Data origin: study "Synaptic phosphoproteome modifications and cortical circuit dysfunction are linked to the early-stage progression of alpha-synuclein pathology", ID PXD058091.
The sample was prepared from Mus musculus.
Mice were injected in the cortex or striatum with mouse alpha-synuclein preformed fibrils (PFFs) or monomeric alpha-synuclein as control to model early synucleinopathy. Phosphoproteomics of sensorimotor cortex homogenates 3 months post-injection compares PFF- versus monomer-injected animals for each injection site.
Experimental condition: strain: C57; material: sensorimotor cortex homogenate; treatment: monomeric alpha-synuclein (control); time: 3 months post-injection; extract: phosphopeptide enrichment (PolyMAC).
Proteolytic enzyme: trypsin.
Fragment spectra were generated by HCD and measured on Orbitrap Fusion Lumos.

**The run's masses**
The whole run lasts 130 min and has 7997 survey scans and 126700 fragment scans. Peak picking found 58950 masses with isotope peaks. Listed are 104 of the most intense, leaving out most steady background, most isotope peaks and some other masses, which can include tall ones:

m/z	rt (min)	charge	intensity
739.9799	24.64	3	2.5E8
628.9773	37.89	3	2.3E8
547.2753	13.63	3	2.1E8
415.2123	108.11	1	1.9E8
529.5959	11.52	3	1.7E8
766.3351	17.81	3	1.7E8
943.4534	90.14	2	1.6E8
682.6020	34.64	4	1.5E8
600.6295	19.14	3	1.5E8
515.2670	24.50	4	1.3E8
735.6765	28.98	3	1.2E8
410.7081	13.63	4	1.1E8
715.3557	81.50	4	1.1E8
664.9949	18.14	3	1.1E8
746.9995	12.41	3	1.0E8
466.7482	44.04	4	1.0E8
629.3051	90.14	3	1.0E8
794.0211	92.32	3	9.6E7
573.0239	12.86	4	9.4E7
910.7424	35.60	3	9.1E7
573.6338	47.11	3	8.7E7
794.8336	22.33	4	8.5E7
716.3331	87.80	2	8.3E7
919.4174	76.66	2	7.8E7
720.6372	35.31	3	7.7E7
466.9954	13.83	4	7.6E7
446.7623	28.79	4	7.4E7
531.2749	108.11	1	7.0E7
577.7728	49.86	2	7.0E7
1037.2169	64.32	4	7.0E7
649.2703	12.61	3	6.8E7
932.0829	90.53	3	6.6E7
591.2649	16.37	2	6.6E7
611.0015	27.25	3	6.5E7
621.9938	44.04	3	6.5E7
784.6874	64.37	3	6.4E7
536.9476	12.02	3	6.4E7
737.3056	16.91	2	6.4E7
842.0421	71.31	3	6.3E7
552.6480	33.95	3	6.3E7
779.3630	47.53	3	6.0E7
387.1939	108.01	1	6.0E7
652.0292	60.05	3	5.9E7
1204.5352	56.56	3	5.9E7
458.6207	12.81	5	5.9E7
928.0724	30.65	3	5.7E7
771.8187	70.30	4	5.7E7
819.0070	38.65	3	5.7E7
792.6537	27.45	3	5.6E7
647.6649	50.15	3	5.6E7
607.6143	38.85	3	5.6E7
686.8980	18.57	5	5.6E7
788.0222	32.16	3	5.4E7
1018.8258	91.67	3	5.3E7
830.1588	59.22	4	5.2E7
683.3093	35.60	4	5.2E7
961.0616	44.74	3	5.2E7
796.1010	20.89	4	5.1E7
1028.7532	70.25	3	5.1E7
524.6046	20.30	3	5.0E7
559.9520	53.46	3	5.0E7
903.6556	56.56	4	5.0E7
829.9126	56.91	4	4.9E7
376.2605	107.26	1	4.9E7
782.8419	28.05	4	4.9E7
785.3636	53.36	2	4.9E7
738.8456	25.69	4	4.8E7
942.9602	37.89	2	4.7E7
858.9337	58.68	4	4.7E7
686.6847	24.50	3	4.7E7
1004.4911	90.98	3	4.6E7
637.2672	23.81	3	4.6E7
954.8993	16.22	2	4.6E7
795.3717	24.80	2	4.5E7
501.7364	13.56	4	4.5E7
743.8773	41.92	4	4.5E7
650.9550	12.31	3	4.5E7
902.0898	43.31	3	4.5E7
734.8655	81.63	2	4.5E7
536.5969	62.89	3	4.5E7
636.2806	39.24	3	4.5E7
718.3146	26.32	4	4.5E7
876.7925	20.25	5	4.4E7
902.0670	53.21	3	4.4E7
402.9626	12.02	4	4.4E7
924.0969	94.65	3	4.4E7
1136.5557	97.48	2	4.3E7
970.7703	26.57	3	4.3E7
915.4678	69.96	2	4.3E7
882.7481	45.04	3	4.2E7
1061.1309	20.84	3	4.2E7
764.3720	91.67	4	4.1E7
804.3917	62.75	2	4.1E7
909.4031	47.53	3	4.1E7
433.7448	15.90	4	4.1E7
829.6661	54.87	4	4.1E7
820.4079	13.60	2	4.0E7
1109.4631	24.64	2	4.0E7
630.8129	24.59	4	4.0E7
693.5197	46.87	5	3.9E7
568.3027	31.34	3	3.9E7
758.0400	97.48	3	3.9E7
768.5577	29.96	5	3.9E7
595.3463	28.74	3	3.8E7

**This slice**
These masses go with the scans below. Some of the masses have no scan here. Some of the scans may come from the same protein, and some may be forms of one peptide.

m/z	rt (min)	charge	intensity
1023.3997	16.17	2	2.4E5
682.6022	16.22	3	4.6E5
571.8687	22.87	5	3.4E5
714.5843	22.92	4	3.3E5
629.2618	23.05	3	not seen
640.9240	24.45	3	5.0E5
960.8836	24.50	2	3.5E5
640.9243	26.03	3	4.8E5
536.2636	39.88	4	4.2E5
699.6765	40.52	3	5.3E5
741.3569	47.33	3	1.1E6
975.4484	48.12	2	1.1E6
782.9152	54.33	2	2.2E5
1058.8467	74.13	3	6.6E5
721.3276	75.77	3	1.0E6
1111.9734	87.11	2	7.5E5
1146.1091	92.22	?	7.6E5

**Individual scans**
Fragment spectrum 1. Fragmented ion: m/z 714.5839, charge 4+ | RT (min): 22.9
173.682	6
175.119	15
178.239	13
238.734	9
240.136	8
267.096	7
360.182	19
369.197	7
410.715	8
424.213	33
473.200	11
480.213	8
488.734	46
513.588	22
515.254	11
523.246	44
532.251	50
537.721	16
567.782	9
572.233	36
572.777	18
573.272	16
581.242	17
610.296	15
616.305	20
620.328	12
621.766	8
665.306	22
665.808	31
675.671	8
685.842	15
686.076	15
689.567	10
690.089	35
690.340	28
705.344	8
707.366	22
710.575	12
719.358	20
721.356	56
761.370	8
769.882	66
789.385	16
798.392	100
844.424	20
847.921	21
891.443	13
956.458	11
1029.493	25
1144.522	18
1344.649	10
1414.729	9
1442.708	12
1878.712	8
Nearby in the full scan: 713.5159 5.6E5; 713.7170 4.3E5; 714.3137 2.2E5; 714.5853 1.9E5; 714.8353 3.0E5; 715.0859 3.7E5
What each peak is:
* 175.119 = y1+ +R
* 620.328 = y5+
* 707.366 = y6+ +S
* 844.424 = y7+ +H
* 1029.493 = y9+ +GQ
* 515.254 = y9++
* 1144.522 = y10+ +D
* 572.777 = y10++
* 1344.649 = y12+ +SL
* 721.356 = y13++ +P
* 769.882 = y14++ +P
* 513.588 = y14+++
* 798.392 = y15++ +G
* 847.921 = y16++ +V
* 891.443 = y17++ +S
* 473.200 = b7++
* 537.721 = b8++ +E
* 581.242 = b9++ +S
* 690.340 = y6-NH3+
* 761.370 = y14-NH3++
* 789.385 = y15-H2O++
* 719.358 = b6-H3PO4+
* 360.182 = b6-H3PO4++
* 424.213 = b7-H3PO4++
* 488.734 = b8-H3PO4++
* 532.251 = b9-H3PO4++
* 572.233 = b9-H2O++
* 621.766 = b10-H2O++
* 610.296 = b11-H3PO4++
* 690.089 = prec-H3PO4++++
Sequences that fit:
#1 RQLS(+79.97)HDQESVGPPSLDGQHSSKTER, 99%

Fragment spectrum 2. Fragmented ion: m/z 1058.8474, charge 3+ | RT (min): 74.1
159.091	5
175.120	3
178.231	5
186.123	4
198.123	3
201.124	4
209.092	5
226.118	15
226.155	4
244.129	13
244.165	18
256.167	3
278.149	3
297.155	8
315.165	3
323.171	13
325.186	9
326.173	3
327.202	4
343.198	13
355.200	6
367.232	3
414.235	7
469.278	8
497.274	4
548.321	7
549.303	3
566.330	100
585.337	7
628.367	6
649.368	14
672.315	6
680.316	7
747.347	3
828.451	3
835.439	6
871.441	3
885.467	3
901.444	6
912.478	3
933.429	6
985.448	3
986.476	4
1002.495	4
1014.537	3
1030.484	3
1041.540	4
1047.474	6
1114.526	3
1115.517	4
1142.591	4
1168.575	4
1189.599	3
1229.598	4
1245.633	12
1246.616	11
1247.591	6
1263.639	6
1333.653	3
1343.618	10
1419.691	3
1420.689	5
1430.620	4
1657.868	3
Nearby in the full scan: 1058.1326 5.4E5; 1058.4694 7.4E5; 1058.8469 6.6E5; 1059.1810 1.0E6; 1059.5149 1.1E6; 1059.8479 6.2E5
What each peak is:
* 244.165 = y2+ +PK
* 469.278 = y4+ +PQ
* 566.330 = y5+ +P
* 747.347 = y6+ +T(+79.97)
* 933.429 = y7+ +W
* 1047.474 = y8+ +N
* 1343.618 = y11+ +PAQ
* 672.315 = y11++
* 244.129 = b2+ +DK
* 343.198 = b3+ +V
* 414.235 = b4+ +A
* 628.367 = b6+ +TL
* 828.451 = b8+ +AE
* 885.467 = b9+ +G
* 1142.591 = b11+ +KE
* 1657.868 = b15+
* 226.155 = y2-H2O+
* 355.200 = y3-NH3+
* 549.303 = y5-NH3+
* 649.368 = y6-H3PO4+
* 835.439 = y7-H3PO4+
* 1245.633 = y11-H3PO4+
* 1419.691 = y13-H3PO4+
* 226.118 = b2-H2O+
* 325.186 = b3-H2O+
* 326.173 = b3-NH3+
* 497.274 = b5-H2O+
* 186.123 = int. GK
* 201.124 = int. SL
* 297.155 = int. PAQ
* 315.165 = int. EGK
* 323.171 = int. PPQ
* 159.091 = W immonium
* 1420.689 = y13-H3PO4+ isotope
Sequences that fit:
#1 DKVATLAEGKEWSLESSPAQNWT(+79.97)PPQPK, 99%

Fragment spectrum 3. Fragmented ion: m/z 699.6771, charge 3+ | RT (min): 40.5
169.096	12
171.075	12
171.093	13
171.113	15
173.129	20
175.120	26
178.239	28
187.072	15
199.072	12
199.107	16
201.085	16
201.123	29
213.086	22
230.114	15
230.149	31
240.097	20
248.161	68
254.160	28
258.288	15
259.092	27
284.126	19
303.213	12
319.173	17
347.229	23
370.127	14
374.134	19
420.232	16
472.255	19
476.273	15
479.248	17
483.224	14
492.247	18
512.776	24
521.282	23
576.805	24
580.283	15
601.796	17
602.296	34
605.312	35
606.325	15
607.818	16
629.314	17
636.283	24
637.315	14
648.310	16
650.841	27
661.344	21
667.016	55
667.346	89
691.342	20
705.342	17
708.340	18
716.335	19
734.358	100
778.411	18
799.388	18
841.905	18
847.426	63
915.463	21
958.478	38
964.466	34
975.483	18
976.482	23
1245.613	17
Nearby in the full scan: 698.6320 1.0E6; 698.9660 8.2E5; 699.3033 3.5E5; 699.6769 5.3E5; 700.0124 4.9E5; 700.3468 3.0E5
What each peak is:
* 248.161 = y2+ +TK
* 347.229 = y3+ +V
* 476.273 = y4+ +E
* 605.312 = y5+ +E
* 734.358 = y6+ +E
* 847.426 = y7+ +I
* 975.483 = y8+ +Q
* 171.113 = b2+ +GL
* 230.149 = y2-H2O+
* 716.335 = y6-H2O+
* 958.478 = y8-NH3+
* 479.248 = y8-H2O++
* 512.776 = b10-H3PO4++
* 576.805 = b11-H3PO4++
* 667.016 = prec-H3PO4+++
* 667.346 = prec-H3PO4+++ isotope
Sequences that fit:
#1 GLKEQKAS(+79.97)AEQIEEEVTK, 90%

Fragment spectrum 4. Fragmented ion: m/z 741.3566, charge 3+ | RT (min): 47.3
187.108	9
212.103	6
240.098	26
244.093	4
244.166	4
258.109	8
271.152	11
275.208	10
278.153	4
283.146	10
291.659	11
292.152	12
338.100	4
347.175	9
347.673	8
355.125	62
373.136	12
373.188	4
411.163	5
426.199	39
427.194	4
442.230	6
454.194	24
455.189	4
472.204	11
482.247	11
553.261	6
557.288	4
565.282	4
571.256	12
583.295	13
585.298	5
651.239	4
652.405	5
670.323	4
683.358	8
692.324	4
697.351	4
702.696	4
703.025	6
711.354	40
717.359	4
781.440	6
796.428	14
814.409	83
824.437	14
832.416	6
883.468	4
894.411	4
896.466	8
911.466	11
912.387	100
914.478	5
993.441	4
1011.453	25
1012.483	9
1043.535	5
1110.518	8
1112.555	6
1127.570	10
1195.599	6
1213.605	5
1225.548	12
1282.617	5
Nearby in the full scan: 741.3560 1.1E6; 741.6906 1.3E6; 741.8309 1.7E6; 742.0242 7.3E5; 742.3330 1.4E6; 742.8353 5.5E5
What each peak is:
* 275.208 = y2+ +KK
* 652.405 = y5+ +TYI
* 781.440 = y6+ +E
* 896.466 = y7+ +D
* 1043.535 = y8+ +F
* 271.152 = b2+ +RN
* 482.247 = b4+ +PN
* 583.295 = b5+ +T
* 292.152 = b5++
* 711.354 = b6+ +Q
* 824.437 = b7+ +L
* 911.466 = b8+ +S
* 1112.555 = y9-H3PO4+
* 1213.605 = y10-H3PO4+
* 565.282 = b5-H2O+
* 283.146 = b5-H2O++
* 347.175 = b6-H2O++
* 347.673 = b6-NH3++
* 683.358 = a6+
* 883.468 = a8+
* 427.194 = int. NPNT
Sequences that fit:
#1 RNPNTQLSTS(+79.97)FDETYIKK, 85%
#2 RNPNTQLST(+79.97)SFDETYIKK, 15%
Positional isomers that this scan does not fully resolve.

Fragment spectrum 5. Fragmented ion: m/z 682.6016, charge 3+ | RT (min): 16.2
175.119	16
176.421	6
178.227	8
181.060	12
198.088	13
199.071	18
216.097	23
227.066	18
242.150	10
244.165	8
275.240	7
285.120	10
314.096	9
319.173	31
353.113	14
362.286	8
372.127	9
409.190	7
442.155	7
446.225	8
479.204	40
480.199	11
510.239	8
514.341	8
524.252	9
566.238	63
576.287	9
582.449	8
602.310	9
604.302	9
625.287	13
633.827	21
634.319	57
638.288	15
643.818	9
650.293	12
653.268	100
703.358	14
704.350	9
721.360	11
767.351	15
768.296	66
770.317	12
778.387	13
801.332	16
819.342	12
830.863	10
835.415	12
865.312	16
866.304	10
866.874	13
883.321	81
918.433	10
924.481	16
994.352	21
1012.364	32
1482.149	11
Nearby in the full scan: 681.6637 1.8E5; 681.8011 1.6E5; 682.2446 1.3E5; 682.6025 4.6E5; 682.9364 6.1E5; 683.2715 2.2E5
What each peak is:
* 175.119 = y1+ +R
* 319.173 = y3+ +GS
* 479.204 = y4+ +C(+57.02)
* 566.238 = y5+ +S
* 653.268 = y6+ +S
* 768.296 = y7+ +D
* 883.321 = y8+ +D
* 1012.364 = y9+ +E
* 216.097 = b2+ +SQ
* 819.342 = b7+
* 865.312 = y8-H2O+
* 994.352 = y9-H2O+
* 198.088 = b2-H2O+
* 199.071 = b2-NH3+
* 285.120 = b3-H3PO4+
* 721.360 = b7-H3PO4+
* 801.332 = b7-H2O+
* 778.387 = b8-H3PO4+
Sequences that fit:
#1 SQS(+79.97)LHSVGGTEDDSSC(+57.02)GSR, 90%
#2 SQSLHS(+79.97)VGGTEDDSSC(+57.02)GSR, 10%
Positional isomers that this scan does not fully resolve.

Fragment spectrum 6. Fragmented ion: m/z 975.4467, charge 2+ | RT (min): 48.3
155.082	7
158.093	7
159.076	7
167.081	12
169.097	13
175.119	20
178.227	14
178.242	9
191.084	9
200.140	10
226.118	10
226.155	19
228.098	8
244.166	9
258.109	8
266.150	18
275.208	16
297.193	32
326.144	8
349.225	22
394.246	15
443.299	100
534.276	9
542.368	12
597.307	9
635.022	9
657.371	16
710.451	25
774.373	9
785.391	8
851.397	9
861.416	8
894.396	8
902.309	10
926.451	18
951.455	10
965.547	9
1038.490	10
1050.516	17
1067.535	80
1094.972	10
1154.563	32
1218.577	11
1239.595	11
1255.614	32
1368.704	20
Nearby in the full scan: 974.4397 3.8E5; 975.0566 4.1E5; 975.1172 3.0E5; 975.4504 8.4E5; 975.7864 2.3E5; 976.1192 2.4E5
What each peak is:
* 175.119 = y1+ +R
* 774.373 = y6+
* 1067.535 = y9+ +PPV
* 534.276 = y9++
* 1154.563 = y10+ +S
* 1255.614 = y11+ +T
* 1368.704 = y12+ +L
* 159.076 = b2+ +SA
* 158.093 = y1-NH3+
* 1050.516 = y9-NH3+
* 228.098 = b3-H3PO4+
* 597.307 = b7-H3PO4+
* 785.391 = b9-H3PO4+
* 926.451 = prec-H3PO4++
Sequences that fit:
#1 SAS(+79.97)QGALTSPPVSFNNHR, 75%
#2 S(+79.97)ASQGALTSPPVSFNNHR, 15%
Positional isomers that this scan does not fully resolve.

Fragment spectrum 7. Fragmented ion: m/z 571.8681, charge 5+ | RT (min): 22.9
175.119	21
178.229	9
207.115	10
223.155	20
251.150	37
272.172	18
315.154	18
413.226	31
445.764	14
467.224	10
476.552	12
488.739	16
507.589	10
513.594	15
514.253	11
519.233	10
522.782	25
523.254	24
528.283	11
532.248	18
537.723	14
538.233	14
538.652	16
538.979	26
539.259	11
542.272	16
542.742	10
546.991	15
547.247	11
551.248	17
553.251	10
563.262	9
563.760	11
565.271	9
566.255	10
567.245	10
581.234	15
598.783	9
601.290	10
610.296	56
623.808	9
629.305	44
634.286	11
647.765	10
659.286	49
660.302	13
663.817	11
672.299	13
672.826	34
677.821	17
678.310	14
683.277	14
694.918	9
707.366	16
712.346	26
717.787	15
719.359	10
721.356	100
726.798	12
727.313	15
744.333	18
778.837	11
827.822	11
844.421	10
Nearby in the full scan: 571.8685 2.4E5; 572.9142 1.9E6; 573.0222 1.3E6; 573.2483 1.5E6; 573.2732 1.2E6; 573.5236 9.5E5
The same neutral mass as scan 1, at another charge and at about the same time. Recurring here: that scan's b8++, b9++, y1+, y6+, y7+, y13++ and y14+++.
What each peak is:
* 175.119 = y1+ +R
* 707.366 = y6+
* 844.421 = y7+ +H
* 629.305 = y11++
* 672.826 = y12++ +S
* 721.356 = y13++ +P
* 513.594 = y14+++ +P
* 537.723 = b8++
* 581.234 = b9++ +S
* 659.286 = b11++ +VG
* 563.760 = y10-H2O++
* 663.817 = y12-H2O++
* 712.346 = y13-H2O++
* 547.247 = b4-H2O+
* 719.359 = b6-H3PO4+
* 488.739 = b8-H3PO4++
* 532.248 = b9-H3PO4++
* 610.296 = b11-H3PO4++
Sequences that fit:
#1 RQLS(+79.97)HDQESVGPPSLDGQHSSKTER, 90%

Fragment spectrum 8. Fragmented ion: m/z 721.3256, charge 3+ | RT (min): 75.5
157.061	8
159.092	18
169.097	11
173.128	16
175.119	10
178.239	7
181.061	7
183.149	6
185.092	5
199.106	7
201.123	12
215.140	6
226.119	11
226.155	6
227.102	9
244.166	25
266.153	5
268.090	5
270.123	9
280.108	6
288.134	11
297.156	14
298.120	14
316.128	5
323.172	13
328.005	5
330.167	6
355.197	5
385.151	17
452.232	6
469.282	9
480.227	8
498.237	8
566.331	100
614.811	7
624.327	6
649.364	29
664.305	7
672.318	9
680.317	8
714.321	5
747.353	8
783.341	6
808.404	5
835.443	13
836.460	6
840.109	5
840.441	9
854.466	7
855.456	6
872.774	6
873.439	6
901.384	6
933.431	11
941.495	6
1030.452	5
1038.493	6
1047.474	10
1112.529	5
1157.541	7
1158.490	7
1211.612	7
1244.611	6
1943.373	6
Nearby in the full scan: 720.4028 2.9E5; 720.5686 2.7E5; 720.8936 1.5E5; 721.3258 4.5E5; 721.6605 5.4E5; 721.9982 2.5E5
Against scan 2, this peptide measures about 1012.57 Da lighter. Shared peaks include scan 2's y2+, y4+, y5+, y6+, y7+, y8+ and y11++.
What each peak is:
* 244.166 = y2+ +PK
* 469.282 = y4+ +PQ
* 566.331 = y5+ +P
* 747.353 = y6+ +T(+79.97)
* 933.431 = y7+ +W
* 1047.474 = y8+ +N
* 672.318 = y11++ +PAQ
* 316.128 = b2+ +EW
* 226.155 = y2-H2O+
* 355.197 = y3-NH3+
* 649.364 = y6-H3PO4+
* 835.443 = y7-H3PO4+
* 1030.452 = y8-NH3+
* 1157.541 = y9-H2O+
* 1158.490 = y9-NH3+
* 298.120 = b2-H2O+
* 385.151 = b3-H2O+
* 498.237 = b4-H2O+
* 714.321 = b6-H2O+
* 288.134 = a2+
* 169.097 = int. PA
* 173.128 = int. SL-CO
* 185.092 = int. SP
* 201.123 = int. SL
* 226.119 = int. PQ
* 297.156 = int. PAQ
* 323.172 = int. PPQ
* 330.167 = int. SLE
* 159.092 = W immonium
Sequences that fit:
#1 EWSLESSPAQNWT(+79.97)PPQPK, 90%

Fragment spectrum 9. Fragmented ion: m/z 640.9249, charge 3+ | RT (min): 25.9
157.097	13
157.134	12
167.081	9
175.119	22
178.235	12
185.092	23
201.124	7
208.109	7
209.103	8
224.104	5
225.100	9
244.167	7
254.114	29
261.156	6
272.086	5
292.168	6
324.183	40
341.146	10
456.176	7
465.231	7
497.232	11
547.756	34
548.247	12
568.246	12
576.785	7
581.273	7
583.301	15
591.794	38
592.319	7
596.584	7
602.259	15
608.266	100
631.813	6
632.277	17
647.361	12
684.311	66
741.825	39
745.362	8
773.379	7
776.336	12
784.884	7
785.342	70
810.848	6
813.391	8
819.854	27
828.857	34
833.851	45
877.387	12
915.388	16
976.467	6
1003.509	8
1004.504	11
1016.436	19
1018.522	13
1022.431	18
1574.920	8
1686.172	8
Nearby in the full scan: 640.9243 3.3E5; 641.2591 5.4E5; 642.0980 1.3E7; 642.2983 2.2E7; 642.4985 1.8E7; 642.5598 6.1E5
What each peak is:
* 175.119 = y1+ +R
* 647.361 = y6+
* 324.183 = y6++
* 497.232 = y9++ +C(+57.02)AD
* 547.756 = y10++ +T
* 684.311 = y12++ +SW
* 741.825 = y13++ +D
* 785.342 = y14++ +S
* 828.857 = y15++ +S
* 877.387 = y16++ +P
* 745.362 = y7-NH3+
* 632.277 = y11-NH3++
* 776.336 = y14-H2O++
* 819.854 = y15-H2O++
* 167.081 = b2-H3PO4+
* 254.114 = b3-H3PO4+
* 341.146 = b4-H3PO4+
* 456.176 = b5-H3PO4+
* 608.266 = prec-H3PO4+++
* 157.097 = int. PS-CO
* 185.092 = int. PS
Sequences that fit:
#1 S(+79.97)PSSDSWTC(+57.02)ADASTGRR, 80%
#2 SPS(+79.97)SDSWTC(+57.02)ADASTGRR, 10%
#3 SPSS(+79.97)DSWTC(+57.02)ADASTGRR, 5%
Positional isomers that this scan does not fully resolve.

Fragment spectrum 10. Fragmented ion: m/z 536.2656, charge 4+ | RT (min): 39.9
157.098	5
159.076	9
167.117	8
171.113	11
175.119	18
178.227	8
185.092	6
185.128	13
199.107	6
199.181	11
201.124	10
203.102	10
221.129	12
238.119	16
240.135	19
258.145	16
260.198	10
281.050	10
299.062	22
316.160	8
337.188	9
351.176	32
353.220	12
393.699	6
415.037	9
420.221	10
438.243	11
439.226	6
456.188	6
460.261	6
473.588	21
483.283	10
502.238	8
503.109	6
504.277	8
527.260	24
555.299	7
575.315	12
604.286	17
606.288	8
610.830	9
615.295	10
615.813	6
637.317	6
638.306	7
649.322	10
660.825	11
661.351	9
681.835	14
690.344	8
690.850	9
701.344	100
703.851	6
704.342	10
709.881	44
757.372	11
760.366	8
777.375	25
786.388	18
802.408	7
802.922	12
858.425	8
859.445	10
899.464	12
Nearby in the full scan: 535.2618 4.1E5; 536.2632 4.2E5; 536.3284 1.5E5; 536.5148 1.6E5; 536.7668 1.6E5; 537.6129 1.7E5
What each peak is:
* 175.119 = y1+ +R
* 420.221 = y4+ +TGS
* 649.322 = y6+ +QT
* 786.388 = y7+ +H
* 393.699 = y7++
* 899.464 = y8+ +I
* 575.315 = y10++ +HL
* 610.830 = y11++ +A
* 661.351 = y12++ +T
* 709.881 = y13++ +P
* 473.588 = y13+++
* 802.922 = y15++ +SV
* 203.102 = b2+ +TT
* 316.160 = y6-H2O++
* 185.092 = b2-H2O+
* 240.135 = int. ASV-H2O
* 258.145 = int. ASV
Sequences that fit:
#1 TTS(+79.97)PASVPTAHLIHQTTGSR, 80%
#2 TTSPAS(+79.97)VPTAHLIHQTTGSR, 10%
#3 TT(+79.97)SPASVPTAHLIHQTTGSR, 5%
Positional isomers that this scan does not fully resolve.

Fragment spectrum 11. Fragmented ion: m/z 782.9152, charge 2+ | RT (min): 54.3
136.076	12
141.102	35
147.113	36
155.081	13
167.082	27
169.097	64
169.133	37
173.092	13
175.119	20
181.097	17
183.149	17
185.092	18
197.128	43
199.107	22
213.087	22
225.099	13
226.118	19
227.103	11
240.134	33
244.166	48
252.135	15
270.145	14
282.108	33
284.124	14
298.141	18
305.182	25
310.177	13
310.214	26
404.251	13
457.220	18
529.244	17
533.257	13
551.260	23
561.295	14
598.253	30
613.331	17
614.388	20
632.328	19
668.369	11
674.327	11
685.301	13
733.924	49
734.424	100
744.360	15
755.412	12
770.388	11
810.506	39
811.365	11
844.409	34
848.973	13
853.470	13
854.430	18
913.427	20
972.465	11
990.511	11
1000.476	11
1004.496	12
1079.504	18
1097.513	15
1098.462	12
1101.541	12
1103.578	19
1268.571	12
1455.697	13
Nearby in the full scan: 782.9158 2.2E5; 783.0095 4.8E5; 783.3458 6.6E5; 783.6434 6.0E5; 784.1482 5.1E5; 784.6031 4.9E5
What each peak is:
* 147.113 = y1+ +K
* 305.182 = y3+ +GT
* 404.251 = y4+ +V
* 614.388 = y6+ +PI
* 810.506 = y8+ +PV
* 169.097 = b2-H3PO4+
* 529.244 = b5-H3PO4+
* 733.924 = prec-H3PO4++
Sequences that fit:
#1 S(+79.97)VSC(+57.02)LKPVPIVGTK, 98%

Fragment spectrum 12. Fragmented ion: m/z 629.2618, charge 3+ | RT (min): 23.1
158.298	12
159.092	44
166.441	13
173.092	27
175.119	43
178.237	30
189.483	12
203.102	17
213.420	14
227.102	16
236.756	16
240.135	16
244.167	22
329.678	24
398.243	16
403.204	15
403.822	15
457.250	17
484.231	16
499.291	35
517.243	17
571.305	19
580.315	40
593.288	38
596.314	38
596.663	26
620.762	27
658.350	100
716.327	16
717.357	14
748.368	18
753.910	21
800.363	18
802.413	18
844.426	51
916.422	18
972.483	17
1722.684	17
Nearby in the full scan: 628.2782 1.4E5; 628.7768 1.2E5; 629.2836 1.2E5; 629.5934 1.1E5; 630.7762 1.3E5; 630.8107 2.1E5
What each peak is:
* 175.119 = y1+ +R
* 658.350 = y5+
* 329.678 = y5++
* 844.426 = y6+ +W
* 972.483 = y7+ +Q
* 716.327 = y11++
* 173.092 = b2+ +TA
* 159.092 = W immonium
Sequences that fit:
#1 TAS(+79.97)DSDEQQWPEEKR, 80%

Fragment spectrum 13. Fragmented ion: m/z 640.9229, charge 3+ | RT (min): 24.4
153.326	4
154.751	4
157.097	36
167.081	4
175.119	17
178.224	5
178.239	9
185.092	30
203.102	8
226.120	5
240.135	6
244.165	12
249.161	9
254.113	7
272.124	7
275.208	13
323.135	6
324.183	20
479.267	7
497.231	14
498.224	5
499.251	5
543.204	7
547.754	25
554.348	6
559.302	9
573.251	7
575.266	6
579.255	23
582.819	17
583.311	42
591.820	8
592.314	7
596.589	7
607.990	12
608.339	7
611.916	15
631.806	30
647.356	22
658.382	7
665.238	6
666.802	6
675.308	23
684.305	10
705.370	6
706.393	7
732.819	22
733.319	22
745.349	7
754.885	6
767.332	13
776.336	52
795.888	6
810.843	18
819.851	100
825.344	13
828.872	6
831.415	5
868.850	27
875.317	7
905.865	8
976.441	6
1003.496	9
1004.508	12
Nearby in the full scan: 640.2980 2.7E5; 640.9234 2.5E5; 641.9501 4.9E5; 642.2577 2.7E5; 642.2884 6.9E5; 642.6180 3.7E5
What each peak is:
* 175.119 = y1+ +R
* 647.356 = y6+
* 324.183 = y6++
* 497.231 = y9++ +C(+57.02)AD
* 547.754 = y10++ +T
* 611.916 = y16+++
* 185.092 = b2+ +SP
* 272.124 = b3+ +S
* 675.308 = y12-H3PO4++
* 732.819 = y13-H3PO4++
* 776.336 = y14-H3PO4++
* 819.851 = y15-H3PO4++
* 167.081 = b2-H2O+
* 254.113 = b3-H2O+
* 543.204 = b6-H3PO4+
* 157.097 = a2+
* 733.319 = y13-H3PO4++ isotope
Sequences that fit:
#1 SPSSDS(+79.97)WTC(+57.02)ADASTGRR, 98%

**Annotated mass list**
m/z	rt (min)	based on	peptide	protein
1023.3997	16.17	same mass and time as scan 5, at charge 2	SQS(+79.97)LHSVGGTEDDSSC(+57.02)GSR (site uncertain)	Nyap2
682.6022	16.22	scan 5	SQS(+79.97)LHSVGGTEDDSSC(+57.02)GSR (site uncertain)	Nyap2
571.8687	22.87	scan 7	RQLS(+79.97)HDQESVGPPSLDGQHSSKTER	Arhgap21
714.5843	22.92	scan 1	RQLS(+79.97)HDQESVGPPSLDGQHSSKTER	Arhgap21
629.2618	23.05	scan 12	TAS(+79.97)DSDEQQWPEEKR (uncertain)	Pds5b, if the peptide is right
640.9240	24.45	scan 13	SPSSDS(+79.97)WTC(+57.02)ADASTGRR	Arfgap1
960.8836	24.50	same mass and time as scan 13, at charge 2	SPSSDS(+79.97)WTC(+57.02)ADASTGRR	Arfgap1
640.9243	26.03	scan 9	S(+79.97)PSSDSWTC(+57.02)ADASTGRR (site uncertain)	Arfgap1
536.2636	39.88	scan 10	TTS(+79.97)PASVPTAHLIHQTTGSR (site uncertain)	Arhgap21
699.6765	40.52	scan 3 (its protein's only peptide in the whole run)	GLKEQKAS(+79.97)AEQIEEEVTK	Hars1 (rests on one peptide)
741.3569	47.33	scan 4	RNPNTQLSTS(+79.97)FDETYIKK (site uncertain)	Nyap2
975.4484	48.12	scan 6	SAS(+79.97)QGALTSPPVSFNNHR (site uncertain)	Arhgap21
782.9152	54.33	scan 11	S(+79.97)VSC(+57.02)LKPVPIVGTK	Sccpdh
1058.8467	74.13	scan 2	DKVATLAEGKEWSLESSPAQNWT(+79.97)PPQPK	Arfgap1
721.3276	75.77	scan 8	EWSLESSPAQNWT(+79.97)PPQPK	Arfgap1
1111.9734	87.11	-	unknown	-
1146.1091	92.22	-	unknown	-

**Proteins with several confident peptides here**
- Scans 1, 6, 7 and 10: 3 peptides of Rho GTPase-activating protein 21 (Arhgap21, Q6DFV3). These scans cover residues 313-332, 470-487 and 848-872 of its 1945 residues.
- Scans 2, 8, 9 and 13: 3 peptides of ADP-ribosylation factor GTPase-activating protein 1 (Arfgap1, Q9EPJ9). These scans cover residues 113-140 and 342-358 of its 414 residues.
- Scans 4 and 5: 2 peptides of Neuronal tyrosine-phosphorylated phosphoinositide-3-kinase adapter 2 (Nyap2, Q8BM65). These scans cover residues 118-136 and 229-246 of its 682 residues.